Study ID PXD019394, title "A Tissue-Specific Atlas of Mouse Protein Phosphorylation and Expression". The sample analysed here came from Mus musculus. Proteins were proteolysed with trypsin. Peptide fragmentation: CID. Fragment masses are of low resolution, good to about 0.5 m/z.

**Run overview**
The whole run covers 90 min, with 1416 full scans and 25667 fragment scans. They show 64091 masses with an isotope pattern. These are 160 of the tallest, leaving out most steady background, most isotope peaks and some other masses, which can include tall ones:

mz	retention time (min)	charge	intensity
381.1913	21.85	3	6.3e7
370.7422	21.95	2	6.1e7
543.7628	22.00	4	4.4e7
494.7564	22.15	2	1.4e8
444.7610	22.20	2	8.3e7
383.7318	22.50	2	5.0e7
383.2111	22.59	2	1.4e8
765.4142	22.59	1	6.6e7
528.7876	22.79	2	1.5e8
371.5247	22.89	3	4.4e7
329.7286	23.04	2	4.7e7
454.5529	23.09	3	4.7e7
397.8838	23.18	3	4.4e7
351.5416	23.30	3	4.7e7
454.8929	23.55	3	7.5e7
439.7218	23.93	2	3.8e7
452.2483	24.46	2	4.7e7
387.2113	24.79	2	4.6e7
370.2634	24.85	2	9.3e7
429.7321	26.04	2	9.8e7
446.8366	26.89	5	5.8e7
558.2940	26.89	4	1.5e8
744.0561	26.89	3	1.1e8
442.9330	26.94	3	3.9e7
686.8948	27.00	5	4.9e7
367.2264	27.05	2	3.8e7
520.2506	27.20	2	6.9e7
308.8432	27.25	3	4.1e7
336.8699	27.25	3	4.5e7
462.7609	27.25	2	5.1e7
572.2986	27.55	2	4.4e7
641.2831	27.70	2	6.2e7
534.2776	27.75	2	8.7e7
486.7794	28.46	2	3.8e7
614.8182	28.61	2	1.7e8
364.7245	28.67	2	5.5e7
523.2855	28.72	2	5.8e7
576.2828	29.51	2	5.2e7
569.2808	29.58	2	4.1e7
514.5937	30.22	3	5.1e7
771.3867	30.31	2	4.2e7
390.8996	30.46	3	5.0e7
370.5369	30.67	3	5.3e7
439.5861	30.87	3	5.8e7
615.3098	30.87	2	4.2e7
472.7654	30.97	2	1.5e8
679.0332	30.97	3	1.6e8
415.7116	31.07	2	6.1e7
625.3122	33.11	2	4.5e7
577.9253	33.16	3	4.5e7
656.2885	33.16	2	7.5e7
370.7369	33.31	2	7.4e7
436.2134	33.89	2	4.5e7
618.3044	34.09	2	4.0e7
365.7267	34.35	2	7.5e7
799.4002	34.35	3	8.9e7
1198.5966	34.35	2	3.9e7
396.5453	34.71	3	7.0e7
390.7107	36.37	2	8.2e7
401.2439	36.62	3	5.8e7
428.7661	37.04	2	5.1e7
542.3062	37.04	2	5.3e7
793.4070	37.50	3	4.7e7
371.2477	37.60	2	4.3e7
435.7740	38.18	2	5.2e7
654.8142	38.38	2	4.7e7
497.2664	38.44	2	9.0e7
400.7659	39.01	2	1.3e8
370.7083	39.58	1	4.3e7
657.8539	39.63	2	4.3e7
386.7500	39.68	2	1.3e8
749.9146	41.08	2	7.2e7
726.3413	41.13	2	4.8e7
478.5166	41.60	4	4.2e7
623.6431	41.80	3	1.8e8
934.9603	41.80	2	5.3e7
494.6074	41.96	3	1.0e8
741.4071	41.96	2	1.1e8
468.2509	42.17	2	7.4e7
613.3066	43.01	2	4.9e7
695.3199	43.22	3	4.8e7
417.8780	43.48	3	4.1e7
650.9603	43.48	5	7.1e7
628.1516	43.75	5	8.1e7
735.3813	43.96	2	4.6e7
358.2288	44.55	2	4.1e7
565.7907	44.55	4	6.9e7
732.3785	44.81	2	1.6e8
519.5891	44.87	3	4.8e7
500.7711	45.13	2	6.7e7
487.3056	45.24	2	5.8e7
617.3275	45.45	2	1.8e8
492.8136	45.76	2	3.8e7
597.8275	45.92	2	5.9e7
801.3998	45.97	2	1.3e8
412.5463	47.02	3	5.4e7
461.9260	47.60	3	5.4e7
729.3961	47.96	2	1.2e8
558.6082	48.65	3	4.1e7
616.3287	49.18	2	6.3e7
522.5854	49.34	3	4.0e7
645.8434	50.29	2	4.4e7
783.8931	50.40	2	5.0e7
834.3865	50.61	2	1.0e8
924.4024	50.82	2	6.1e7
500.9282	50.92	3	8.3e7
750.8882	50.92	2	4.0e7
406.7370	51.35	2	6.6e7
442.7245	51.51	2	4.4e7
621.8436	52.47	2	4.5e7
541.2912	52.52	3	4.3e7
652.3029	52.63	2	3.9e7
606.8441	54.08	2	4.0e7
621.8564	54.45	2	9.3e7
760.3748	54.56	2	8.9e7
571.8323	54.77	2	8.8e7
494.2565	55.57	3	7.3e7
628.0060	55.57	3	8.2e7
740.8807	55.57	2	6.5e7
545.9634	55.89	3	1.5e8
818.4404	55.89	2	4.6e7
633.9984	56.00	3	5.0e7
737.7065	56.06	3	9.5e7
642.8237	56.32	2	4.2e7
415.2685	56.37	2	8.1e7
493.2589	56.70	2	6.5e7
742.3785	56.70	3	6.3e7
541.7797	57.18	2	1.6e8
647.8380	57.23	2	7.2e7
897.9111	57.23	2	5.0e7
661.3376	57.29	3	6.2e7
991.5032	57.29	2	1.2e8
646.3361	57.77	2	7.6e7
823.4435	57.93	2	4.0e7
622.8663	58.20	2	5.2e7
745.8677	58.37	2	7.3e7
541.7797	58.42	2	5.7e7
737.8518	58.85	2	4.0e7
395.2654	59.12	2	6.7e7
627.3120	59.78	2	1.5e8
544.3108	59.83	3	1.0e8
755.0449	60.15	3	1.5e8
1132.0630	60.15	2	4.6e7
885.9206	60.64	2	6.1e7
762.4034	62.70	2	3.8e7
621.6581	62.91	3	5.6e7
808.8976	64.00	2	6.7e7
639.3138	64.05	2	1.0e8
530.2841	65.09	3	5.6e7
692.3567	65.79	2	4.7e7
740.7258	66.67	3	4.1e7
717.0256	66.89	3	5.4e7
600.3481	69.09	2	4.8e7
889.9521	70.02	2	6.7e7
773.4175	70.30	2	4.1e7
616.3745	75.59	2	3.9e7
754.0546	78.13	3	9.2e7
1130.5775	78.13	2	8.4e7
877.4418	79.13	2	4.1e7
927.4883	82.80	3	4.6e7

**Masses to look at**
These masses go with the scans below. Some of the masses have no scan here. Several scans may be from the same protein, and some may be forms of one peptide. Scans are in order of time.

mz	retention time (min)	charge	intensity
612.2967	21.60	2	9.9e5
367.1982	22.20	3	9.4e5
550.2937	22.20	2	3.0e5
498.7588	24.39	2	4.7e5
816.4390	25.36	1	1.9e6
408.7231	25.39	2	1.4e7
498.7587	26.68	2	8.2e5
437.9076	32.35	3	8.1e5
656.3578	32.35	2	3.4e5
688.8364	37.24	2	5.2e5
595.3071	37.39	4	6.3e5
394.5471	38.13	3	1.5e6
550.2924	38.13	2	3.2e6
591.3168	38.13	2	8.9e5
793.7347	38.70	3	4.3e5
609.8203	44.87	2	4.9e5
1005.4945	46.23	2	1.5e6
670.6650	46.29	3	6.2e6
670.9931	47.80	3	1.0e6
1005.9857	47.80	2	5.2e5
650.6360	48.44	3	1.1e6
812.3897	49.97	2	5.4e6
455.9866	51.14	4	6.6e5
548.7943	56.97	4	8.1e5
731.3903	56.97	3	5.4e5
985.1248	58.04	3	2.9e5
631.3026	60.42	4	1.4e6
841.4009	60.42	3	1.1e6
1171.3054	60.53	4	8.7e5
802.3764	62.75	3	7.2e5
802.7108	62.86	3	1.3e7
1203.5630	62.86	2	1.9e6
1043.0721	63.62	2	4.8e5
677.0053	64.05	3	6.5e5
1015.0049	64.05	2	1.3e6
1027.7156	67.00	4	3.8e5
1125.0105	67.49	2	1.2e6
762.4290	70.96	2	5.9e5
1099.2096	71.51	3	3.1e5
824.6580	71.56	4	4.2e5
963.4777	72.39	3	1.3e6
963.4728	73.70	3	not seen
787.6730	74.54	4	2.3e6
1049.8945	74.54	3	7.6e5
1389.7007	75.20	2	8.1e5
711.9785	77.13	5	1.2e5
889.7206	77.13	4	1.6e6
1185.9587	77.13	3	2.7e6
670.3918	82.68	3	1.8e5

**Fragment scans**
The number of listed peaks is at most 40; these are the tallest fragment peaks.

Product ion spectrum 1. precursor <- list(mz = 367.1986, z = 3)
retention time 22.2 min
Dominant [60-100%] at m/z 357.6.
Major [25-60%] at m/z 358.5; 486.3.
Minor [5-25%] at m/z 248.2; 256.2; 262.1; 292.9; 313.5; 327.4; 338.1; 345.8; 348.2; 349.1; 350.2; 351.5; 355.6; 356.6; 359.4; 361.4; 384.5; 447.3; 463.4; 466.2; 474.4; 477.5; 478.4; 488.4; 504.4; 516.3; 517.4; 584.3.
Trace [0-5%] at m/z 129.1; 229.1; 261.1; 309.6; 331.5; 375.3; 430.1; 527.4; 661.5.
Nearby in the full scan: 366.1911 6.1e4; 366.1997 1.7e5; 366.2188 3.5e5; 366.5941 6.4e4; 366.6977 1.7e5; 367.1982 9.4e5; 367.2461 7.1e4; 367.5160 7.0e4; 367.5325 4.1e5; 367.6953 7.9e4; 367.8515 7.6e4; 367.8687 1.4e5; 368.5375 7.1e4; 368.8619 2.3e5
Assignments: {"b2": 256.2, "y4^2+": 292.9, "b5^2+": 327.4, "prec-H2O^3+": 361.4, "b6^2+": 384.5, "y3": 447.3, "b7^2+": 477.5, "b4": 516.3, "b4 iso1": 517.4, "y4": 584.3}
Possible sequences:
* RVPYHNWK (very strong)

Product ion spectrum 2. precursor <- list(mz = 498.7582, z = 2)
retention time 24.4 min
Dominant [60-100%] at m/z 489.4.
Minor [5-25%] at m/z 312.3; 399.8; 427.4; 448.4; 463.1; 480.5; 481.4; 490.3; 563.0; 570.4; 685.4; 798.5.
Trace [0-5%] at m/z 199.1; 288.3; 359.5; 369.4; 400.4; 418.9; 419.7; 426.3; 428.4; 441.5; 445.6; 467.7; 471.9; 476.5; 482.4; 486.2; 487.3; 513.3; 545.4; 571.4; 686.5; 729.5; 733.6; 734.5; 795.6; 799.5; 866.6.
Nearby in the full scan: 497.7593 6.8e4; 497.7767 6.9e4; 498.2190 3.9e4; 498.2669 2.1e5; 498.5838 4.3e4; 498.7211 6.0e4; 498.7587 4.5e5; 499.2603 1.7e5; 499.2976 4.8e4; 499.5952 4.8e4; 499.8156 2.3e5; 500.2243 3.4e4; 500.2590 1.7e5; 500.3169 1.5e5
Assignments: {"b2": 199.1, "b3": 312.3, "y3": 369.4, "y8^2+": 399.8, "y4": 426.3, "b4": 427.4, "b4 iso1": 428.4, "y9^2+": 448.4, "prec-H2O^2+": 489.4, "y5": 513.3, "y6": 570.4, "b6": 571.4, "y7": 685.4, "y7 iso1": 686.5, "y8": 798.5, "y8 iso1": 799.5}
Possible sequences:
* TPLN(+0.98)GSGPPR (very strong)

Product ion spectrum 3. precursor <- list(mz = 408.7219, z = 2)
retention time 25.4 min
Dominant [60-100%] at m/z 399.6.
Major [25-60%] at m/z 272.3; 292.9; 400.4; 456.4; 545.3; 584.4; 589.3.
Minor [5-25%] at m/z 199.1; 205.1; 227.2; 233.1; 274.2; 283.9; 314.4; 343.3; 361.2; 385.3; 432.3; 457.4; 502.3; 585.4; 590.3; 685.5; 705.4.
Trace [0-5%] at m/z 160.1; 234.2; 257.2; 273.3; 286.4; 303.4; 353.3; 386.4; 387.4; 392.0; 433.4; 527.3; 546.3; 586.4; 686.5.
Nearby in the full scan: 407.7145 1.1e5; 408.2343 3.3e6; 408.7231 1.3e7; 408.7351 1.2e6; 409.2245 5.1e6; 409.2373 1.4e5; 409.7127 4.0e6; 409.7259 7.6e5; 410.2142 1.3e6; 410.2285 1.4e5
Assignments: {"a2": 205.1, "b2": 233.1, "y2": 272.3, "y5^2+": 292.9, "y6^2+ or b3-H2O": 343.3, "b3": 361.2, "y3": 385.3, "y3 iso1": 386.4, "prec-H2O^2+": 399.6, "b4": 432.3, "b4 iso1": 433.4, "y4": 456.4, "y4 iso1": 457.4, "b5-H2O": 527.3, "b5": 545.3, "b5 iso1": 546.3, "y5": 584.4, "y5 iso1": 585.4, "y6": 685.5, "y6 iso1": 686.5}
Possible sequences:
* MTQALPR (very strong)

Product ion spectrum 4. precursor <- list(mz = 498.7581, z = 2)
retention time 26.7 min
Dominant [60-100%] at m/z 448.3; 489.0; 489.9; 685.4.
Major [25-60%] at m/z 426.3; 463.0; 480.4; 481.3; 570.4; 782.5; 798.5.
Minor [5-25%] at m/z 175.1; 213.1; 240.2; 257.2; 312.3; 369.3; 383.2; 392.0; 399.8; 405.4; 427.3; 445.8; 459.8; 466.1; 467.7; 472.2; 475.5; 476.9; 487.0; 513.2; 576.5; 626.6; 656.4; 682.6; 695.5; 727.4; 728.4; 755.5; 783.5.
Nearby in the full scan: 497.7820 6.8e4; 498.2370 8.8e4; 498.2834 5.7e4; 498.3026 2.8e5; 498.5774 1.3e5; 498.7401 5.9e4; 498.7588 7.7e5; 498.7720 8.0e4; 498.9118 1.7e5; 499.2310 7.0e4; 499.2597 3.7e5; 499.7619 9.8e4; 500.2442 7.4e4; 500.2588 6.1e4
The same precursor as scan 2, but 2 min later. The peaks in common include scan 2's y3, y4, y5, y6, y7, y8, y8^2+ and y9^2+.
Assignments: {"y1": 175.1, "y5^2+": 257.2, "b3": 312.3, "y3": 369.3, "y8^2+": 399.8, "y4": 426.3, "b4": 427.3, "y9^2+": 448.3, "prec-H2O^2+": 489.9, "y5": 513.2, "y6": 570.4, "y7": 685.4, "y8": 798.5}
Possible sequences:
* TPLN(+0.98)GSGPPR (very strong)

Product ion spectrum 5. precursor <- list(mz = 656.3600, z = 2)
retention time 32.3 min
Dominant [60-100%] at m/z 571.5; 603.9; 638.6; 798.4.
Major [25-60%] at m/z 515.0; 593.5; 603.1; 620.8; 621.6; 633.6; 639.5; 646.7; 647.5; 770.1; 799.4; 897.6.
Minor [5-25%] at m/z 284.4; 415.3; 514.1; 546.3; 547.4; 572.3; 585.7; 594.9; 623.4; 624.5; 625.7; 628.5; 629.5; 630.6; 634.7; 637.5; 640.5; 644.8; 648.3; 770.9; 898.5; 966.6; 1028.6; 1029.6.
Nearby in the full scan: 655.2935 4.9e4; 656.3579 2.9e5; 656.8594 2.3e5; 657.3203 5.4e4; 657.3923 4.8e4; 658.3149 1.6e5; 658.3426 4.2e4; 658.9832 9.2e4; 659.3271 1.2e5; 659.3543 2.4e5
Assignments: {"b3": 284.4, "b4": 415.3, "y9^2+": 515.0, "y5": 546.3, "y10^2+": 571.5, "y11^2+": 620.8, "prec-H2O^2+": 647.5, "y7": 798.4, "y7 iso1": 799.4, "y8": 897.6, "y8 iso1": 898.5, "b9": 966.6, "y9": 1028.6, "y9 iso1": 1029.6}
Possible sequences:
* AVLMVHDTVAQK (very strong)

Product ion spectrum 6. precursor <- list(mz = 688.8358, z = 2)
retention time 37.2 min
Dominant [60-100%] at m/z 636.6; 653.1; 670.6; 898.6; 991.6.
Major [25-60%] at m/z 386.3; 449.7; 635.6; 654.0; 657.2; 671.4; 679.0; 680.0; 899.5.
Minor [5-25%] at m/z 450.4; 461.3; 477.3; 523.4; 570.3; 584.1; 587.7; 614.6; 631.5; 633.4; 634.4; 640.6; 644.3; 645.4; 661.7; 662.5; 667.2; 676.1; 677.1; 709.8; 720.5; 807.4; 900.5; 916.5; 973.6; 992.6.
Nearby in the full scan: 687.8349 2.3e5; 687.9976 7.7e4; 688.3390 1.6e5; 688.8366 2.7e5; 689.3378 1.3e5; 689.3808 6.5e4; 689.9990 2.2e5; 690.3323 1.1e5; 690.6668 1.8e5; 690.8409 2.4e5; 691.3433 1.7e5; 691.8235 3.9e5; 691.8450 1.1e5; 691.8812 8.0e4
Assignments: {"b4": 386.3, "y5": 461.3, "b6": 570.3, "y7": 633.4, "y8": 720.5, "y9": 807.4, "b10": 916.5, "b11": 973.6, "y11": 991.6, "y11 iso1": 992.6}
Possible sequences:
* SLGQPSSSTAGGSQL (strong)

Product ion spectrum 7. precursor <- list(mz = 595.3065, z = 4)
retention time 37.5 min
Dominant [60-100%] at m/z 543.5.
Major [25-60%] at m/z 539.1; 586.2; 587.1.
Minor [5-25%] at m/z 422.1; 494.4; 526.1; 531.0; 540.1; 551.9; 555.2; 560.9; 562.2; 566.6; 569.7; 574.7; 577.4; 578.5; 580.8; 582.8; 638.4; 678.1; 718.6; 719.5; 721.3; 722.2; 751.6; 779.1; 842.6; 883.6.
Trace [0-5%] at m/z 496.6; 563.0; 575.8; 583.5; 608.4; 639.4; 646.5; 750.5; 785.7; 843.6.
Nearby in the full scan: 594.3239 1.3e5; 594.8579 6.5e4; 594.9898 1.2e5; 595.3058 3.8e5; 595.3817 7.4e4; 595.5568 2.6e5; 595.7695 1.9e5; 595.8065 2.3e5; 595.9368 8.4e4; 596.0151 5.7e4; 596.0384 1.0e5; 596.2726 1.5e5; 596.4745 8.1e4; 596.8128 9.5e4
Assignments: {"y8^2+": 422.1, "b12-H2O^2+": 566.6, "b7": 638.4, "y8": 842.6}
Possible sequences:
* LPSPTAAPQQSASQATPVTQGQGR (weak)

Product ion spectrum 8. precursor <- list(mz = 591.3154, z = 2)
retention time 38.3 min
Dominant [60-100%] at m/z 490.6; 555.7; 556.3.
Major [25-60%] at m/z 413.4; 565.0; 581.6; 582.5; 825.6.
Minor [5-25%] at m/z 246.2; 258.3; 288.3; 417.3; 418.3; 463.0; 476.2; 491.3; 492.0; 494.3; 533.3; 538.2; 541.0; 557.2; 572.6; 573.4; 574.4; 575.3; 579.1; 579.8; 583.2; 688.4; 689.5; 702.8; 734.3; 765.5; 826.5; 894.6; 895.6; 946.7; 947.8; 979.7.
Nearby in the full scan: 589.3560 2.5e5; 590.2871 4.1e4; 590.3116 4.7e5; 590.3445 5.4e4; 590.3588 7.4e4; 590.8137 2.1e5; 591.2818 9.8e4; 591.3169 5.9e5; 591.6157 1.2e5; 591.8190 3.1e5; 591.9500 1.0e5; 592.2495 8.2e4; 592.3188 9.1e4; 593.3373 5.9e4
Assignments: {"b3": 258.3, "y2": 288.3, "y7^2+": 413.4, "y3": 417.3, "y3 iso1": 418.3, "y8^2+": 463.0, "b5-H2O": 476.2, "b5": 494.3, "b6-H2O": 575.3, "y6": 688.4, "y6 iso1": 689.5, "b8": 765.5, "y7": 825.6, "y7 iso1": 826.5, "b9": 894.6, "b9 iso1": 895.6}
Possible sequences:
* SGLVHVGDELR (very strong)

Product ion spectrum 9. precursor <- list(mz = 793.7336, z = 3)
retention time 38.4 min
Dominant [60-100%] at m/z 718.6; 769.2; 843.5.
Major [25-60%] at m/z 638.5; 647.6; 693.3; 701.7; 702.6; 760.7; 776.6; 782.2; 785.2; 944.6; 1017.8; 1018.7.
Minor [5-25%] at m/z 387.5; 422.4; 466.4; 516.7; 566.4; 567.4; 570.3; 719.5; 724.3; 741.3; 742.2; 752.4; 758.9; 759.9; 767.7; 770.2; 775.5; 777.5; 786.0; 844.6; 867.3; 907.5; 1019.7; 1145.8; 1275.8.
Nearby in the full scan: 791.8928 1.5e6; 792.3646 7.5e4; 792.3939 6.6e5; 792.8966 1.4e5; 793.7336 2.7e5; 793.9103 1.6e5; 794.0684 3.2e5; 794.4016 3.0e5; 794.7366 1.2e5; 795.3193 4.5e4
Assignments: {"y8^2+": 422.4, "b12-H2O^2+": 566.4, "b7": 638.5, "y6": 647.6, "b15^2+": 718.6, "y15^2+": 758.9, "b16^2+": 769.2, "y8": 843.5, "y8 iso1": 844.6, "b18^2+": 867.3, "y9": 944.6}
Possible sequences:
* LPSPTAAPQQSASQATPVTQ(+0.98)GQGR (weak)
* LPSPTAAPQQSASQATPVTQGQ(+0.98)GR (weak)

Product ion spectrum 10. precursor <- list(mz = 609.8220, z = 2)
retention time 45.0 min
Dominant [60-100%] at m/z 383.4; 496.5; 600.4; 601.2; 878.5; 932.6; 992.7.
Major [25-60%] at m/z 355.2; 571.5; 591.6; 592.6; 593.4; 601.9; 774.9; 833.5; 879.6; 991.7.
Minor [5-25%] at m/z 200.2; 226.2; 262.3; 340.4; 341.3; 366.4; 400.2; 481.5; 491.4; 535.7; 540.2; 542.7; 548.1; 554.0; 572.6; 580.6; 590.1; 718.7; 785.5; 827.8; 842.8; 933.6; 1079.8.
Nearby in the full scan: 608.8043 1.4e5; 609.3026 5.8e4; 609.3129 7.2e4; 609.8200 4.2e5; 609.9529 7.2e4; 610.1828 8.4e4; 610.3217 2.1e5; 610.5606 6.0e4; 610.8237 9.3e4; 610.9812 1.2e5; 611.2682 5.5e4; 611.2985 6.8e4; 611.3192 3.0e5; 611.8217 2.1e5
Assignments: {"a2": 200.2, "y2": 262.3, "b3": 341.3, "y8^2+": 496.5, "y5": 571.5, "y5 iso1": 572.6, "prec-H2O^2+": 600.4, "y6": 718.7, "y7": 878.5, "y8": 991.7}
Possible sequences:
* NILC(+57.02)M(+15.99)PIVSR (very strong)

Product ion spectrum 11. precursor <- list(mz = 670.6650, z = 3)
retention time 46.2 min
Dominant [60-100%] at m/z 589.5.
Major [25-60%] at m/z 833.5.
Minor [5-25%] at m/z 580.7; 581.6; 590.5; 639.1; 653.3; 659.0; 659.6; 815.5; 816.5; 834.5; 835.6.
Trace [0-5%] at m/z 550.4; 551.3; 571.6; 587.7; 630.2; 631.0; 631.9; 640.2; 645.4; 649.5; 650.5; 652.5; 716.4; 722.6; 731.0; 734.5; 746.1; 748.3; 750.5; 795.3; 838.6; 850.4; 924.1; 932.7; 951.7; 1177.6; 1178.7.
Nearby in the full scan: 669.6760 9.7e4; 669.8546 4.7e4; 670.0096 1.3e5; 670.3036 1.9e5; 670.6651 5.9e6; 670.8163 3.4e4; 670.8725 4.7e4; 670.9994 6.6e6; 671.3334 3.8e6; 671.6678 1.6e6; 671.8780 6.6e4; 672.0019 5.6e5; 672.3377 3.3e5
Assignments: {"y4": 550.4, "y10-H2O^2+ or y10-NH3^2+": 580.7, "y10^2+": 589.5, "b11^2+": 631.0, "y11^2+": 639.1, "b5-H2O": 645.4, "y5": 649.5, "y5 iso1": 650.5, "b6-H2O": 716.4, "b13^2+": 731.0, "b6": 734.5, "y6": 750.5, "b7-H2O": 815.5, "b7": 833.5, "b7 iso1": 834.5, "y10": 1177.6}
Possible sequences:
* EKEEFAVPENSTVQQFK (very strong)

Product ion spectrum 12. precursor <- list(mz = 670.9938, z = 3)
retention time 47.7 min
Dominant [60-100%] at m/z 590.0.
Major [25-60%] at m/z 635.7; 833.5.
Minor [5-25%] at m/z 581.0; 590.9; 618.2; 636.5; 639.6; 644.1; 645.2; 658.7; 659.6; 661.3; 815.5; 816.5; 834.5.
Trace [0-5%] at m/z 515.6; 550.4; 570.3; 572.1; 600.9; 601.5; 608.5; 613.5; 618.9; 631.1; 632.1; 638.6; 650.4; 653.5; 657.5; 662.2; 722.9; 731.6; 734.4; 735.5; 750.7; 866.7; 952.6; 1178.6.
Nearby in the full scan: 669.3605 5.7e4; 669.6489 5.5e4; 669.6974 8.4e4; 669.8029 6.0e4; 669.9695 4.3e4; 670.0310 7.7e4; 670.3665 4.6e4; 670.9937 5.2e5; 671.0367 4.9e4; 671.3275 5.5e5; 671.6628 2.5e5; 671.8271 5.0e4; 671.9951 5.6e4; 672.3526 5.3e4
Against scan 11, this peptide measures about 0.99 Da heavier. Shared peaks include that scan's b6, b7, y4 and y10^2+.
Assignments: {"y4": 550.4, "y10^2+": 590.0, "y11^2+": 639.6, "b13^2+": 731.6, "b6": 734.4, "b6 iso1": 735.5, "b7-H2O": 815.5, "b7": 833.5, "b7 iso1": 834.5, "y8": 952.6, "y10": 1178.6}
Possible sequences:
* EKEEFAVPEN(+0.98)STVQQFK (moderate)

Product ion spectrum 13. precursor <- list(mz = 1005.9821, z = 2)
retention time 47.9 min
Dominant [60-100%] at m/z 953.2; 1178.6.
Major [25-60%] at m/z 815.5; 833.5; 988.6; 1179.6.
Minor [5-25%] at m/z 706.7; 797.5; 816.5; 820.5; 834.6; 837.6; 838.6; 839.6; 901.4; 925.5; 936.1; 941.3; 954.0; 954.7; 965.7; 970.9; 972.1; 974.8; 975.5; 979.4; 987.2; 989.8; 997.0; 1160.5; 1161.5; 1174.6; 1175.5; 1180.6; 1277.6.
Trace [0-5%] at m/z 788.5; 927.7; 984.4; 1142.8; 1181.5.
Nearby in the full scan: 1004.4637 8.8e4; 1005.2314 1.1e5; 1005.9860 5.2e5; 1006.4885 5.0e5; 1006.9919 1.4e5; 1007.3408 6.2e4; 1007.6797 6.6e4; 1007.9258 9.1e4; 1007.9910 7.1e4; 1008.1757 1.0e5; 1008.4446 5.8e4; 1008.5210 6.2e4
Assignments: {"b7-H2O": 815.5, "y7-NH3": 820.5, "b7": 833.5, "b7 iso1": 834.6, "y7": 837.6, "y7 iso1": 838.6, "prec-H2O^2+": 997.0, "b10": 1174.6, "b10 iso1": 1175.5, "y10": 1178.6, "y10 iso1": 1179.6, "y11": 1277.6}
Possible sequences:
* EKEEFAVPEN(+0.98)STVQQFK (moderate)

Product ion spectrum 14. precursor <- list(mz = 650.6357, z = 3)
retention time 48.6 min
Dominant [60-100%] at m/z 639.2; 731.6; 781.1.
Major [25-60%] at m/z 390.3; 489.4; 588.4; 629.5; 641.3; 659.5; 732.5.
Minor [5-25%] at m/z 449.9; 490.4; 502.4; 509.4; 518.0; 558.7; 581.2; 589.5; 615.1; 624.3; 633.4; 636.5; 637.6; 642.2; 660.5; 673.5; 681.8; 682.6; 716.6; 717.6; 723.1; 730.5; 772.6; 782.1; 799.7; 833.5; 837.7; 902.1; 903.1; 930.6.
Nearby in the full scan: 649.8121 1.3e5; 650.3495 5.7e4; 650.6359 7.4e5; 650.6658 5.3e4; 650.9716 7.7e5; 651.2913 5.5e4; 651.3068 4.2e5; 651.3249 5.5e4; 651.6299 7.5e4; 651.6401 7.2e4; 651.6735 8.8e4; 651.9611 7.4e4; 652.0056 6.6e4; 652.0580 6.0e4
Assignments: {"y5": 489.4, "y5 iso1": 490.4, "y9^2+ or b5": 502.4, "b12-H2O^2+": 629.5, "b13^2+": 731.6, "y14^2+": 781.1}
Possible sequences:
* MAADLSQETAPC(+57.02)WTGVGR (strong)

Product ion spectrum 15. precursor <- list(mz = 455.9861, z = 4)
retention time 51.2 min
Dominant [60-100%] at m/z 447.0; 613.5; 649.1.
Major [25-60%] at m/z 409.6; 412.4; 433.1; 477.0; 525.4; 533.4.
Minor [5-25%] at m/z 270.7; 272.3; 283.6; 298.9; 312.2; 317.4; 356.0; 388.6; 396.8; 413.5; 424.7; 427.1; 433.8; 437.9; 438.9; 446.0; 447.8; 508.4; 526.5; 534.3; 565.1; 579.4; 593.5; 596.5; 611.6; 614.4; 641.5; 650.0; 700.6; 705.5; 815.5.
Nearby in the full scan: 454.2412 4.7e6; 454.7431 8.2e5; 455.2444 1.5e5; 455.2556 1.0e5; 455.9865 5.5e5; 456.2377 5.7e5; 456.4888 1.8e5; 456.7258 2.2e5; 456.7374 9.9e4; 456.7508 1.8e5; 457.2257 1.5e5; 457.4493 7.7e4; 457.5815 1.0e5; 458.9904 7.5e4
Assignments: {"y4^2+": 270.7, "b6^2+": 298.9, "y2": 312.2, "y8^3+": 356.0, "y6^2+": 396.8, "y9^3+": 409.6, "b4": 412.4, "b4 iso1": 413.5, "y10^3+": 433.1, "y7^2+": 477.0, "b5-NH3 or y12^3+": 508.4, "b5": 525.4, "b5 iso1": 526.5, "y8^2+": 533.4, "y14^3+": 565.1, "b6-NH3": 579.4, "b6": 596.5, "y9^2+": 613.5, "b11^2+": 641.5, "y10^2+": 649.1, "y11^2+": 705.5}
Possible sequences:
* KGLLIAC(+57.02)LC(+57.02)HDLDHR (very strong)

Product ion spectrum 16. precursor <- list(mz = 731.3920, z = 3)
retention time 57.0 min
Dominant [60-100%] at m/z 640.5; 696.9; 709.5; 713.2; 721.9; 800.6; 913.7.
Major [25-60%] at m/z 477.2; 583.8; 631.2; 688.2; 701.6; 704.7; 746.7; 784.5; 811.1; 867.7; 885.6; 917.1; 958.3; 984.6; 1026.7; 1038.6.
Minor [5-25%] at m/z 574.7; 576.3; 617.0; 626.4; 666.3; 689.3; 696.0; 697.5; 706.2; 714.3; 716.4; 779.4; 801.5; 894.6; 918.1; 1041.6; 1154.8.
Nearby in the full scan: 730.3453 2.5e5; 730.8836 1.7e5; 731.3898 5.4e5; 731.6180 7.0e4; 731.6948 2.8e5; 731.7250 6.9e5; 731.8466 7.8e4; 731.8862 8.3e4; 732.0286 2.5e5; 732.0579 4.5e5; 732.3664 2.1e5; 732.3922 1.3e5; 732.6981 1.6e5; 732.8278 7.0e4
Assignments: {"b10^2+": 583.8, "b11^2+": 640.5, "b6": 666.3, "b12^2+": 696.9, "y6": 701.6, "b13^2+": 746.7, "y7": 800.6, "y7 iso1": 801.5, "b14^2+": 811.1, "b15^2+": 867.7, "y15^2+": 885.6, "y8": 913.7, "b16^2+": 917.1, "y9": 1026.7, "b9": 1038.6, "y10": 1154.8}
Possible sequences:
* IGDHQDEDKQLIVELVVNK (very strong)

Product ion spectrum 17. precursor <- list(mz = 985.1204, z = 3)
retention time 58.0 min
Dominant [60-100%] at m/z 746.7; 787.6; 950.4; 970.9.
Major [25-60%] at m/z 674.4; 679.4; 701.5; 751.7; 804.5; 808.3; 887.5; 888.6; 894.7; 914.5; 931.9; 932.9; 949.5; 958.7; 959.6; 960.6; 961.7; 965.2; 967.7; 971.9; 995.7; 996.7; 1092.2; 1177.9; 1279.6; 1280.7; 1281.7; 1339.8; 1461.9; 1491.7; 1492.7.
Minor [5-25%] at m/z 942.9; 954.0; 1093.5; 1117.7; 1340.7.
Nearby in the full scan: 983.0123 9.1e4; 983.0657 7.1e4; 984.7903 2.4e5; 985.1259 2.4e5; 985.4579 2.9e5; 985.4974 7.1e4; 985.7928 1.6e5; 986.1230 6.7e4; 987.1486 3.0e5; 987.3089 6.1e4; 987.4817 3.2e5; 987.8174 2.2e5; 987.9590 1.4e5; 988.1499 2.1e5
Assignments: {"y5": 701.5, "y6": 887.5, "y7": 958.7, "b12": 995.7, "b12 iso1": 996.7, "y20^2+": 1092.2, "b24-H2O^2+": 1117.7, "y23^2+": 1177.9, "y10": 1279.6, "y10 iso1": 1280.7, "b17": 1461.9, "y12": 1491.7, "y12 iso1": 1492.7}
Possible sequences:
* QAQVATGGGPGAPPGSQPDYSAAWAEYYR as its M+1 isotope (weak)
* QAQVATGGGPGAPPGSQ(+0.98)PDYSAAWAEYYR (very weak)
* QAQ(+0.98)VATGGGPGAPPGSQPDYSAAWAEYYR (very weak)

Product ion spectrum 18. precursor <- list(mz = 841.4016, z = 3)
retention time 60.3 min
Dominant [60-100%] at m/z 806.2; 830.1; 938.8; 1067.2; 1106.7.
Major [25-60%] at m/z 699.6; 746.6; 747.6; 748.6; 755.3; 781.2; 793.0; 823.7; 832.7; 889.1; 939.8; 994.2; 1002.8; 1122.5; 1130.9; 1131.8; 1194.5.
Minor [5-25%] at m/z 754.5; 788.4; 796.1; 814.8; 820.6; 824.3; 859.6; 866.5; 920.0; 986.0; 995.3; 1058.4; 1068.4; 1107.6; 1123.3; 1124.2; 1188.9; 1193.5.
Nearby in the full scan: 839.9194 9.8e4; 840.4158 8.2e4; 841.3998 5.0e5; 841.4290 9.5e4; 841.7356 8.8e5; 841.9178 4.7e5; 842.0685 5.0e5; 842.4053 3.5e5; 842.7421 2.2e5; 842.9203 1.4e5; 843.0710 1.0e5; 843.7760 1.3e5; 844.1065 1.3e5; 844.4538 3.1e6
Assignments: {"y11^2+": 699.6, "y6": 746.6, "y12^2+": 781.2, "b12^2+": 832.7, "y7": 859.6, "b13^2+": 889.1, "y14^2+": 938.8, "y15^2+": 1002.8, "y16^2+": 1067.2, "y17^2+": 1130.9, "b18^2+": 1188.9}
Possible sequences:
* FNQEQWEYYHTHIPNIFQK (very strong)

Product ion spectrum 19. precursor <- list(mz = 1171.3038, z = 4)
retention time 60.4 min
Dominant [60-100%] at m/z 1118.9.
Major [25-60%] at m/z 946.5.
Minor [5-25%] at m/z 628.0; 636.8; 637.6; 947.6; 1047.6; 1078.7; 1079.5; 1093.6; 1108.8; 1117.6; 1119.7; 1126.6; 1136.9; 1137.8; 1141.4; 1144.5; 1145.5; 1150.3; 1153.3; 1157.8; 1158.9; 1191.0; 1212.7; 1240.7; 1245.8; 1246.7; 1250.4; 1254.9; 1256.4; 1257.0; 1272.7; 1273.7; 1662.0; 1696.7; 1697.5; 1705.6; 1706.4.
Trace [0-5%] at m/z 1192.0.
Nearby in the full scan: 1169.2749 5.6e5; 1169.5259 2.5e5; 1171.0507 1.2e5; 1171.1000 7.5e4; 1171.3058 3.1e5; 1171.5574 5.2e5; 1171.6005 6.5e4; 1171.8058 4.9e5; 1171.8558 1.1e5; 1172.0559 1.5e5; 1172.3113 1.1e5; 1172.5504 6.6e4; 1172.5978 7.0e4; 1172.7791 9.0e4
Assignments: none made
Possible sequences: unidentified

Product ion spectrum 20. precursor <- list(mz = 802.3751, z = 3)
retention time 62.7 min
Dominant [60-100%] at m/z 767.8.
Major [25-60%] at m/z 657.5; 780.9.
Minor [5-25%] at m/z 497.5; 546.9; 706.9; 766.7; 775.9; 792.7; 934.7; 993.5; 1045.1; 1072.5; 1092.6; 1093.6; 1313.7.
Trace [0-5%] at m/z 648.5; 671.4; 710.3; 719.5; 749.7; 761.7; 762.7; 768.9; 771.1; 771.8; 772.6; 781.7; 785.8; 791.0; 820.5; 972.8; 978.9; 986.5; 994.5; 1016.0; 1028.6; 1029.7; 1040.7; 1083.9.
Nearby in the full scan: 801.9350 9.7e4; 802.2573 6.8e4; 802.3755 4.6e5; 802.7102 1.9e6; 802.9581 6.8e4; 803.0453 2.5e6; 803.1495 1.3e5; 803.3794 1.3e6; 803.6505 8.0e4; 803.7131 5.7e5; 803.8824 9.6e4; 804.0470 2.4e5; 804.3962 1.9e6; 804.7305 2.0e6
Assignments: {"b9^2+": 546.9, "y11^2+": 657.5, "y12^2+": 706.9, "y6": 766.7, "b13^2+": 771.1, "b14^2+": 820.5, "b16^2+": 934.7, "b8": 993.5, "b8 iso1": 994.5, "b17^2+": 1016.0, "y8": 1028.6, "y8 iso1": 1029.7, "b18^2+": 1072.5, "b9": 1092.6, "b9 iso1": 1093.6, "y11": 1313.7}
Possible sequences:
* RNEDEEGYVPTSYVEVYLDK (strong)

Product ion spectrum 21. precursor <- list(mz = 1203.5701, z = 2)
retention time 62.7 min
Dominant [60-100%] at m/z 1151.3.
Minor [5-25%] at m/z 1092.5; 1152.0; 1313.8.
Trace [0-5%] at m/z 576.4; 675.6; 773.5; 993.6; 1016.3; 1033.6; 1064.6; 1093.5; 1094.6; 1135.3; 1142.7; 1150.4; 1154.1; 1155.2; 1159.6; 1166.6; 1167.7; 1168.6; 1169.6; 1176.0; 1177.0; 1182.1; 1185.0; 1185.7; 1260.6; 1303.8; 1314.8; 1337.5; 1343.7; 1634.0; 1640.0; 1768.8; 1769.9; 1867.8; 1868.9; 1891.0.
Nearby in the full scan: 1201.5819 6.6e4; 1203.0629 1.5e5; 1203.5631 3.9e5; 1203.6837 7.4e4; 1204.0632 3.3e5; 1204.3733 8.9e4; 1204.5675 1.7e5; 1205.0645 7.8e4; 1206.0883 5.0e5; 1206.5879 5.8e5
Assignments: {"b8": 993.6, "b9": 1092.5, "b9 iso1": 1093.5, "y11": 1313.8, "y11 iso1": 1314.8, "b14": 1640.0}
Possible sequences:
* RNEDEEGYVPTSYVEVYLDK as its M+1 isotope (strong)

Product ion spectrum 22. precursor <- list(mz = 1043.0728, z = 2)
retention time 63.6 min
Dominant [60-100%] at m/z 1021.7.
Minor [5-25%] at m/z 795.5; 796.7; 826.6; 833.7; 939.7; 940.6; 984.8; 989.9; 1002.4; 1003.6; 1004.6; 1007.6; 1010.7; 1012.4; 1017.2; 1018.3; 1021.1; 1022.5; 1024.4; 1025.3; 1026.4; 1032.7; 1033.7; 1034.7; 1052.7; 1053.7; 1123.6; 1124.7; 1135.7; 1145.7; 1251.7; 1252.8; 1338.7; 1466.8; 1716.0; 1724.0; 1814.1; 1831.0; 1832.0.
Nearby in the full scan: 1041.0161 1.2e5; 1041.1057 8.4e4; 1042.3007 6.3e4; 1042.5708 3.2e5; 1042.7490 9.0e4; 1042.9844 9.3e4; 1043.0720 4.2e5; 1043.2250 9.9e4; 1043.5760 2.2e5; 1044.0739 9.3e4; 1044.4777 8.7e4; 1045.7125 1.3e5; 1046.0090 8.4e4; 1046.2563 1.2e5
Assignments: {"b7": 826.6, "y8": 833.7, "b8": 939.7, "y10": 1032.7, "prec-H2O^2+": 1033.7, "b9": 1052.7, "b10": 1123.6, "b10 iso1": 1124.7, "y11": 1145.7, "b11": 1251.7, "b11 iso1": 1252.8, "b12": 1338.7, "b13": 1466.8, "y16": 1716.0, "b16": 1724.0, "y17-NH3": 1814.1, "y17": 1831.0, "y17 iso1": 1832.0}
Possible sequences:
* RPDEISQILAQSQGSITLK as its M+1 isotope (very strong)

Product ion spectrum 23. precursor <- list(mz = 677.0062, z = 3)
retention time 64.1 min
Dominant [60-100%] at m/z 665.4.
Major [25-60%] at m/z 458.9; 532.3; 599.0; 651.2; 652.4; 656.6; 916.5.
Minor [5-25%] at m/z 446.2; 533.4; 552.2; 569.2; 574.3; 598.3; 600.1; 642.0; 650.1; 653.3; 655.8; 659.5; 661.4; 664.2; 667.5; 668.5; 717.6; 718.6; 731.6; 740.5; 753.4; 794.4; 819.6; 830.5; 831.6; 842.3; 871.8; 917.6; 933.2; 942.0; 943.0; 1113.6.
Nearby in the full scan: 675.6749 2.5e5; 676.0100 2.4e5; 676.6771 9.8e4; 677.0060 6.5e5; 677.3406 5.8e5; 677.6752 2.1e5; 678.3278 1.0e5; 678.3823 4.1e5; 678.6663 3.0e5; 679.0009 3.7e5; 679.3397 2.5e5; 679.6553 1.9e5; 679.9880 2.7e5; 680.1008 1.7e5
Assignments: {"y7^2+": 458.9, "y4": 532.3, "y4 iso1": 533.4, "b5": 569.2, "b12^2+": 656.6, "b6": 668.5, "y5": 718.6, "b13-H2O^2+": 740.5, "y6": 819.6, "y7": 916.5, "y7 iso1": 917.6, "b16-H2O^2+": 933.2, "b16^2+ or y16-H2O^2+": 942.0, "b10": 1113.6}
Possible sequences:
* QVLEVVSQDDPTWWQAK (strong)

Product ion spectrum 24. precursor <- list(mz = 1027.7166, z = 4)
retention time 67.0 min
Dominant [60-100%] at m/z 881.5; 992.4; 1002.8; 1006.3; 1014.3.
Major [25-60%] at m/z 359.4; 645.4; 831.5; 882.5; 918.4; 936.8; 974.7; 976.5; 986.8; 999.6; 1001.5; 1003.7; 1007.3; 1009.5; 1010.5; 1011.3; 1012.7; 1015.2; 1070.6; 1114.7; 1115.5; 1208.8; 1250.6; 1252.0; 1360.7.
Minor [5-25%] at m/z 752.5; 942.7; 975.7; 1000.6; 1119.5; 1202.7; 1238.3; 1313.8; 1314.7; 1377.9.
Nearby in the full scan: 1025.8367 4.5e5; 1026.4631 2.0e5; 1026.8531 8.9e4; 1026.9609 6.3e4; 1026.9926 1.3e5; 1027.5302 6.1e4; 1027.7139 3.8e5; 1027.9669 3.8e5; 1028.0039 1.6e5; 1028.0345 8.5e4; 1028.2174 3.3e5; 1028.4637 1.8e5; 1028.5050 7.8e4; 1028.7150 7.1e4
Assignments: {"y3": 359.4, "y6": 645.4, "b6": 752.5, "y8": 831.5, "b7": 881.5, "b7 iso1": 882.5, "y9 or y19-H2O^2+": 918.4, "y21^2+": 1012.7, "y23^2+": 1114.7}
Possible sequences:
* MYTDIQEPM(+15.99)LNAAQEQFGGNPFATVGSSSTSGEGTQPSR as its M+1 isotope (weak)
* MYTDIQEPM(+15.99)LN(+0.98)AAQEQFGGNPFATVGSSSTSGEGTQPSR (very weak)
* MYTDIQEPM(+15.99)LNAAQEQFGGN(+0.98)PFATVGSSSTSGEGTQPSR (very weak)

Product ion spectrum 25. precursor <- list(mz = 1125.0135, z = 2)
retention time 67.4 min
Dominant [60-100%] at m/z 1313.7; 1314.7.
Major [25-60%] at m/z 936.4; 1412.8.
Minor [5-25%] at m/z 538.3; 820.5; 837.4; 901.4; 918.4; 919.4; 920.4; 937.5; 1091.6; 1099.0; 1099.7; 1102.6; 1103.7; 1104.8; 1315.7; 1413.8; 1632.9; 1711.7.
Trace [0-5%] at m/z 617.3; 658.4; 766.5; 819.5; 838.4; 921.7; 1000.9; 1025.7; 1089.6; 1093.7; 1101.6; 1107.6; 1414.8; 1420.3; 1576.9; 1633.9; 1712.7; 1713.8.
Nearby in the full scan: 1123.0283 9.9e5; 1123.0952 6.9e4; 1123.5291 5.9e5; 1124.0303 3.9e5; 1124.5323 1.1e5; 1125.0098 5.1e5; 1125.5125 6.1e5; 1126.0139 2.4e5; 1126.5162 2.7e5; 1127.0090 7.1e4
Against scan 20, the neutral mass is about 156.09 Da lighter. Shared peaks include scan 20's y6 and y11. Moved by the same mass: scan 20's b8 to 837.4 (b7 here), b9 to 936.4 (b8 here).
Assignments: {"y4": 538.3, "b5": 617.3, "y6": 766.5, "b7": 837.4, "b7 iso1": 838.4, "b8-H2O": 918.4, "b8-NH3": 919.4, "b8-NH3 iso1": 920.4, "b8": 936.4, "b8 iso1": 937.5, "y11": 1313.7, "y11 iso1": 1314.7, "y12": 1412.8, "y12 iso1": 1413.8, "y14": 1632.9, "y14 iso1": 1633.9, "b15": 1711.7, "b15 iso1": 1712.7}
Possible sequences:
* NEDEEGYVPTSYVEVYLDK (strong)

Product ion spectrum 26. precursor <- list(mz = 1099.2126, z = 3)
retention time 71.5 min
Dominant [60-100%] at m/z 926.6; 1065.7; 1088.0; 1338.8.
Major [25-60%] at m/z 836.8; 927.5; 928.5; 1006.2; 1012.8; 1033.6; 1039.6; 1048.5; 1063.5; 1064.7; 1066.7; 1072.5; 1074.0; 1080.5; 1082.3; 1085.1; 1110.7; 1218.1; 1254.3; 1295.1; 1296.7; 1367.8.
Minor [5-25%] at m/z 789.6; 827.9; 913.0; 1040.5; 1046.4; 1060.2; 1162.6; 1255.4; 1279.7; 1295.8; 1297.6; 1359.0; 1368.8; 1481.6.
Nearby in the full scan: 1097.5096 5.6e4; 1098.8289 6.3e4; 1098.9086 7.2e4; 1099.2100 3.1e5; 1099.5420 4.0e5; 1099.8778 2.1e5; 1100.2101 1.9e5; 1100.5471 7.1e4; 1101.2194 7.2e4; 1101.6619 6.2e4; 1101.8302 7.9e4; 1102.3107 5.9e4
Assignments: {"y6": 789.6, "b15^2+ or b23^3+": 836.8, "y7": 926.6, "y7 iso1": 927.5, "y18^2+": 1012.8, "y8": 1039.6, "y8 iso1": 1040.5, "y19^2+": 1048.5, "y9": 1110.7, "b23^2+": 1254.3, "y11-NH3": 1279.7, "y23^2+": 1295.1, "y11": 1296.7, "y11 iso1": 1297.6, "y12": 1367.8, "y12 iso1": 1368.8, "b27^2+": 1481.6}
Possible sequences:
* EAFC(+57.02)LSHQEVATANLAWASVAIHQVQVC(+57.02)R (strong)

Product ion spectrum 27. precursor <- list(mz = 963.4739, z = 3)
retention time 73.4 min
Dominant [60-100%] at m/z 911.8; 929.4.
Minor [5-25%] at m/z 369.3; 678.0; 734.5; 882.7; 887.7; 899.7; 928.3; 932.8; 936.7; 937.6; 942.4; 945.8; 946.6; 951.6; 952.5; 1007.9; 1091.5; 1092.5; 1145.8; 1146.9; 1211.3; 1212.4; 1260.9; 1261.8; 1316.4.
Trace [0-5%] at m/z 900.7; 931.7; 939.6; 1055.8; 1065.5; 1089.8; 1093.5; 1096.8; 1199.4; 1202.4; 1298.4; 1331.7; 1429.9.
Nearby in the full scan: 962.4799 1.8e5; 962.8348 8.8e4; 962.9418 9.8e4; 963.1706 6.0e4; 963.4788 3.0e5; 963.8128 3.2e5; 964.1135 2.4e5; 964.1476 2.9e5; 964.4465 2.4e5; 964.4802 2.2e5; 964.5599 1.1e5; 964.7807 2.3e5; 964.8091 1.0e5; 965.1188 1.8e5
Assignments: none made
Possible sequences: no reliable match

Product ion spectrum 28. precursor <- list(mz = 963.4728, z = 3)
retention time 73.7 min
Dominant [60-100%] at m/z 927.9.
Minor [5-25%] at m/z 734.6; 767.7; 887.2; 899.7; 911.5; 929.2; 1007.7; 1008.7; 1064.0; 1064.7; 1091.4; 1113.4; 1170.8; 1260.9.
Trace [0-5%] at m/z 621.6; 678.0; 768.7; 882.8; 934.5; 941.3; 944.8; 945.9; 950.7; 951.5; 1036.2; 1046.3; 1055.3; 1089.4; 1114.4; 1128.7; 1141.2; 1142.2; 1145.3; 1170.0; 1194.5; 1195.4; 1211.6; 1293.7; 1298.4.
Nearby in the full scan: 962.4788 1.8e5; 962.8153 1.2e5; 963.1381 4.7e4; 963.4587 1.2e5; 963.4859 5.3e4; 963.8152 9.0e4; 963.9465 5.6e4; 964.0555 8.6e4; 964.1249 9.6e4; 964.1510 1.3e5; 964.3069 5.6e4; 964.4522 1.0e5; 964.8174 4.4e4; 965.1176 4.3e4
Assignments: {"b12^2+": 678.0, "b13^2+": 734.6, "b20^2+": 1128.7, "y11": 1293.7}
Possible sequences:
* HAVTVAHC(+57.02)MYAILQNNN(+0.98)GLFTDLER (very weak)
* HAVTVAHC(+57.02)MYAILQNN(+0.98)NGLFTDLER (very weak)
* HAVTVAHC(+57.02)MYAILQN(+0.98)NNGLFTDLER (very weak)
* HAVTVAHC(+57.02)MYAILQNNNGLFTDLER as its M+1 isotope (very weak)

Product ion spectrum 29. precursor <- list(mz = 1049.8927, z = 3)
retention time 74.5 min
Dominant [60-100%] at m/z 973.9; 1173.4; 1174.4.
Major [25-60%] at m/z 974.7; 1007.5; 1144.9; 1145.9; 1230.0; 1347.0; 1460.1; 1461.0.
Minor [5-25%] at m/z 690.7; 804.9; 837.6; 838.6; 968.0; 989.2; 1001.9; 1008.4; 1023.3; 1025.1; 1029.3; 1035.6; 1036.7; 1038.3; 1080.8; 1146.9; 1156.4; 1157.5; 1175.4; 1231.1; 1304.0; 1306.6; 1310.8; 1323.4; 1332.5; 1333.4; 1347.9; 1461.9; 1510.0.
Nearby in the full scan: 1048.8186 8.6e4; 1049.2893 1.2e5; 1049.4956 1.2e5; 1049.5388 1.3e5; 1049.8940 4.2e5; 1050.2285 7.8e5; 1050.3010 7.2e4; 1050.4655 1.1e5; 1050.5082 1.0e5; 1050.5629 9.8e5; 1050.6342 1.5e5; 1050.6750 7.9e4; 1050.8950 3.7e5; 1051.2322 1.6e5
Assignments: {"y16^2+": 804.9, "y9": 837.6, "y19^2+": 968.0, "y29^3+": 973.9, "y30^3+": 1007.5, "y11": 1080.8, "y23^2+": 1144.9, "b22^2+": 1156.4, "y24^2+": 1173.4, "y25^2+": 1230.0, "b26-H2O^2+": 1323.4, "b26^2+": 1332.5, "y27^2+": 1347.0, "y29^2+": 1460.1}
Possible sequences:
* KTPESFLGPNAALVDLDSLVSRPGPTPPGSK (strong)

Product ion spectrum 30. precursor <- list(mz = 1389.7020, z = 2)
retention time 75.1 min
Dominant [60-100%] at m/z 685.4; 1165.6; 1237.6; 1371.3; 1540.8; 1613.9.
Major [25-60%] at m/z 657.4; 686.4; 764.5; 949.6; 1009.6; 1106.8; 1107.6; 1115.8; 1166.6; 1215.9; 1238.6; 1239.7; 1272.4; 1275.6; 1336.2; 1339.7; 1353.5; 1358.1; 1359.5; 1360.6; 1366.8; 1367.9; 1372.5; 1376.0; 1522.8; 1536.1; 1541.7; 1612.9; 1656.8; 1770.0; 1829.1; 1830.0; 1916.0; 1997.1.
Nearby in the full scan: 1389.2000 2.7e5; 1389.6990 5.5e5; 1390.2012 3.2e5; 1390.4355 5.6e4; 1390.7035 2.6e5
Assignments: {"a6": 657.4, "b6": 685.4, "b6 iso1": 686.4, "b7-H2O": 764.5, "y9": 949.6, "b9": 1009.6, "y20^2+": 1115.8, "y11": 1165.6, "y11 iso1": 1166.6, "y22^2+": 1215.9, "b11": 1237.6, "b11 iso1": 1238.6, "y23^2+": 1272.4, "b12": 1366.8, "y14": 1540.8, "y14 iso1": 1541.7, "b14": 1612.9, "b16": 1829.1, "b16 iso1": 1830.0, "b17": 1916.0, "b18-H2O": 1997.1}
Possible sequences:
* AYLSLHPQVLDEFVSESVSAETVEK as its M+1 isotope (strong)

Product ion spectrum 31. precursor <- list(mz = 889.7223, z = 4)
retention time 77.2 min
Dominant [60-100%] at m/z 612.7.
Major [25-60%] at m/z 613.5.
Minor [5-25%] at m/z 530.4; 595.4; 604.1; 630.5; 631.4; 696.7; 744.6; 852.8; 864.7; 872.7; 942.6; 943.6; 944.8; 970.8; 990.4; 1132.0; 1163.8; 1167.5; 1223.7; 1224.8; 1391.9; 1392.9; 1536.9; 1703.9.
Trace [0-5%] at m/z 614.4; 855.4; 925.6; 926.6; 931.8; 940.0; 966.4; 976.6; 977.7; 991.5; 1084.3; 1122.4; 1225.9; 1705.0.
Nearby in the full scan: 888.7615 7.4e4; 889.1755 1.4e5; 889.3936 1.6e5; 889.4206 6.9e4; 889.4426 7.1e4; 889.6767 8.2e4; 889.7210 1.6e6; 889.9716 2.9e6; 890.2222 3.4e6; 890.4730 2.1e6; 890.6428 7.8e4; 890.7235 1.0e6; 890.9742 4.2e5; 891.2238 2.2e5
Assignments: {"y4": 530.4, "y11^2+": 612.7, "b6": 630.5, "b6 iso1": 631.4, "y13^2+ or b15^2+": 696.7, "y6": 744.6, "b10-NH3": 925.6, "b10": 942.6, "b10 iso1": 943.6, "y18^2+": 990.4, "b24^2+": 1167.5, "y11": 1223.7, "y11 iso1": 1224.8, "y13": 1391.9, "y13 iso1": 1392.9}
Possible sequences:
* ASNPFLPSGAPPTGPSVTNPFQPAPPATLTLNQLR (strong)

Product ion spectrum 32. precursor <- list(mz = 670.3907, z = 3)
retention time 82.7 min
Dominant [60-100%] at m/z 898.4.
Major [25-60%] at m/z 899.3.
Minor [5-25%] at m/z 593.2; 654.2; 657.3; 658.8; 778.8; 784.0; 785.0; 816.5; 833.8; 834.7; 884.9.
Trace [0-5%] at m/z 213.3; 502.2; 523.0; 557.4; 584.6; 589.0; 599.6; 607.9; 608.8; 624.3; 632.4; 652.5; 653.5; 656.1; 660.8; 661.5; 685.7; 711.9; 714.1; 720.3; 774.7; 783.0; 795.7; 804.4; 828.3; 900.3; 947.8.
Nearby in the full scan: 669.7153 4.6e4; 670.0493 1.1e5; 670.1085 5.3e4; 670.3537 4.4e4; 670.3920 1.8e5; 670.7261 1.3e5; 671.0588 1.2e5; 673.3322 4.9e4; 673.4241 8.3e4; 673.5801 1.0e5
Assignments: {"y10^2+": 607.9, "b11-H2O^2+": 654.2, "b7": 795.7, "y7": 816.5, "y15^2+": 884.9}
Possible sequences:
* QLIVELVVNK(+57.02)MTQALPR (weak)
* QLIVELVVNKM(+57.02)TQALPR (very weak)

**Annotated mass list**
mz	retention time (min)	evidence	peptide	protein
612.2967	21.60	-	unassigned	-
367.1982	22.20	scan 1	RVPYHNWK	Pde10a
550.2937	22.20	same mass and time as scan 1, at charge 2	RVPYHNWK	Pde10a
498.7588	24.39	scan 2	TPLN(+0.98)GSGPPR	Eml2
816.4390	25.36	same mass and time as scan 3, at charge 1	MTQALPR	Syn1
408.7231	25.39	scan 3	MTQALPR	Syn1
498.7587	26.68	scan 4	TPLN(+0.98)GSGPPR	Eml2
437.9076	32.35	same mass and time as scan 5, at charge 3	AVLMVHDTVAQK	Mpp3
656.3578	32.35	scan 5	AVLMVHDTVAQK	Mpp3
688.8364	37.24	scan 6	SLGQPSSSTAGGSQL	Snph
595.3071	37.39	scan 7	LPSPTAAPQQSASQATPVTQGQGR (uncertain)	Syn1, if the peptide is right
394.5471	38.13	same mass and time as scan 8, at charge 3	SGLVHVGDELR	Mpp3
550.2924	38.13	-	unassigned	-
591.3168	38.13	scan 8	SGLVHVGDELR	Mpp3
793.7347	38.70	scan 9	LPSPTAAPQQSASQATPVTQ(+0.98)GQGR (site uncertain)	Syn1
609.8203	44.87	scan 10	NILC(+57.02)M(+15.99)PIVSR	Pde10a
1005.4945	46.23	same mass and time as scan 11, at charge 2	EKEEFAVPENSTVQQFK	Ubqln2
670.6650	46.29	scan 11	EKEEFAVPENSTVQQFK	Ubqln2
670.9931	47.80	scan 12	EKEEFAVPEN(+0.98)STVQQFK (uncertain)	Ubqln2, if the peptide is right
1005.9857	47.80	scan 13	EKEEFAVPEN(+0.98)STVQQFK (uncertain)	Ubqln2, if the peptide is right
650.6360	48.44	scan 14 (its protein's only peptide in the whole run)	MAADLSQETAPC(+57.02)WTGVGR	Gpc2 (rests on one peptide)
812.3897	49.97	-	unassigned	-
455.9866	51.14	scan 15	KGLLIAC(+57.02)LC(+57.02)HDLDHR	Pde10a
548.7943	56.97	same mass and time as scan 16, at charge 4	IGDHQDEDKQLIVELVVNK	Syn1
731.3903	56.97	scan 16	IGDHQDEDKQLIVELVVNK	Syn1
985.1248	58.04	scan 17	QAQVATGGGPGAPPGSQPDYSAAWAEYYR as its M+1 isotope (only a guess)	Khsrp, if the peptide is right
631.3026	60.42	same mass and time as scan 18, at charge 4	FNQEQWEYYHTHIPNIFQK	Fnbp1
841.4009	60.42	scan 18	FNQEQWEYYHTHIPNIFQK	Fnbp1
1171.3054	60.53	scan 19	unassigned	-
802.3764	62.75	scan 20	RNEDEEGYVPTSYVEVYLDK	Fnbp1
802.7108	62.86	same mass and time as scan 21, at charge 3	RNEDEEGYVPTSYVEVYLDK as its M+1 isotope	Fnbp1
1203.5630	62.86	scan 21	RNEDEEGYVPTSYVEVYLDK as its M+1 isotope	Fnbp1
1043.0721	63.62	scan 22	RPDEISQILAQSQGSITLK as its M+1 isotope	Mpp3
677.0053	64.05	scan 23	QVLEVVSQDDPTWWQAK	Mpp3
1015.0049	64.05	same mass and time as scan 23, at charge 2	QVLEVVSQDDPTWWQAK	Mpp3
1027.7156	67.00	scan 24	MYTDIQEPM(+15.99)LNAAQEQFGGNPFATVGSSSTSGEGTQPSR as its M+1 isotope (uncertain)	Ubqln2, if the peptide is right
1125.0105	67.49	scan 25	NEDEEGYVPTSYVEVYLDK	Fnbp1
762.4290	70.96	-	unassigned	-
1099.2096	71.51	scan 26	EAFC(+57.02)LSHQEVATANLAWASVAIHQVQVC(+57.02)R	Pde10a
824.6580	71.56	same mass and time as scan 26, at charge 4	EAFC(+57.02)LSHQEVATANLAWASVAIHQVQVC(+57.02)R	Pde10a
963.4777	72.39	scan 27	unassigned	-
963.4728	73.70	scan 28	HAVTVAHC(+57.02)MYAILQNNN(+0.98)GLFTDLER (only a guess)	Pde10a, if the peptide is right
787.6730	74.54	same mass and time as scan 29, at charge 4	KTPESFLGPNAALVDLDSLVSRPGPTPPGSK	Epn1
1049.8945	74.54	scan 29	KTPESFLGPNAALVDLDSLVSRPGPTPPGSK	Epn1
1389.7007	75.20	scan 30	AYLSLHPQVLDEFVSESVSAETVEK as its M+1 isotope	Pde10a
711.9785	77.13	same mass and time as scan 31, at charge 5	ASNPFLPSGAPPTGPSVTNPFQPAPPATLTLNQLR	Epn1
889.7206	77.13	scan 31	ASNPFLPSGAPPTGPSVTNPFQPAPPATLTLNQLR	Epn1
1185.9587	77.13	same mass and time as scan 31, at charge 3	ASNPFLPSGAPPTGPSVTNPFQPAPPATLTLNQLR	Epn1
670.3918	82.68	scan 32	QLIVELVVNK(+57.02)MTQALPR (uncertain)	Syn1, if the peptide is right

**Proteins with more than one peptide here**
- Scans 1, 10, 15, 26 and 30: 5 peptides of cAMP and cAMP-inhibited cGMP 3',5'-cyclic phosphodiesterase 10A (Pde10a, Q8CA95). These scans cover residues 25-49, 217-245, 370-379, 515-522 and 548-562 of its 790 residues. Scan 28 may belong here too.
- Scans 3, 9 and 16: 3 peptides of Synapsin-1 (Syn1, O88935). These scans cover residues 395-420 and 508-531 of its 706 residues. Scans 7 and 32 may belong here too.
- Scans 5, 8, 22 and 23: 4 peptides of MAGUK p55 subfamily member 3 (Mpp3, O88910). These scans cover residues 102-113, 174-184, 195-213 and 258-274 of its 568 residues.
- Scans 18, 20, 21 and 25: 3 peptides of Formin-binding protein 1 (Fnbp1, Q80TY0). These scans cover residues 197-215 and 592-611 of its 616 residues.
- Scans 29 and 31: 2 peptides of Epsin-1 (Epn1, Q80VP1). These scans cover residues 468-533 of its 575 residues.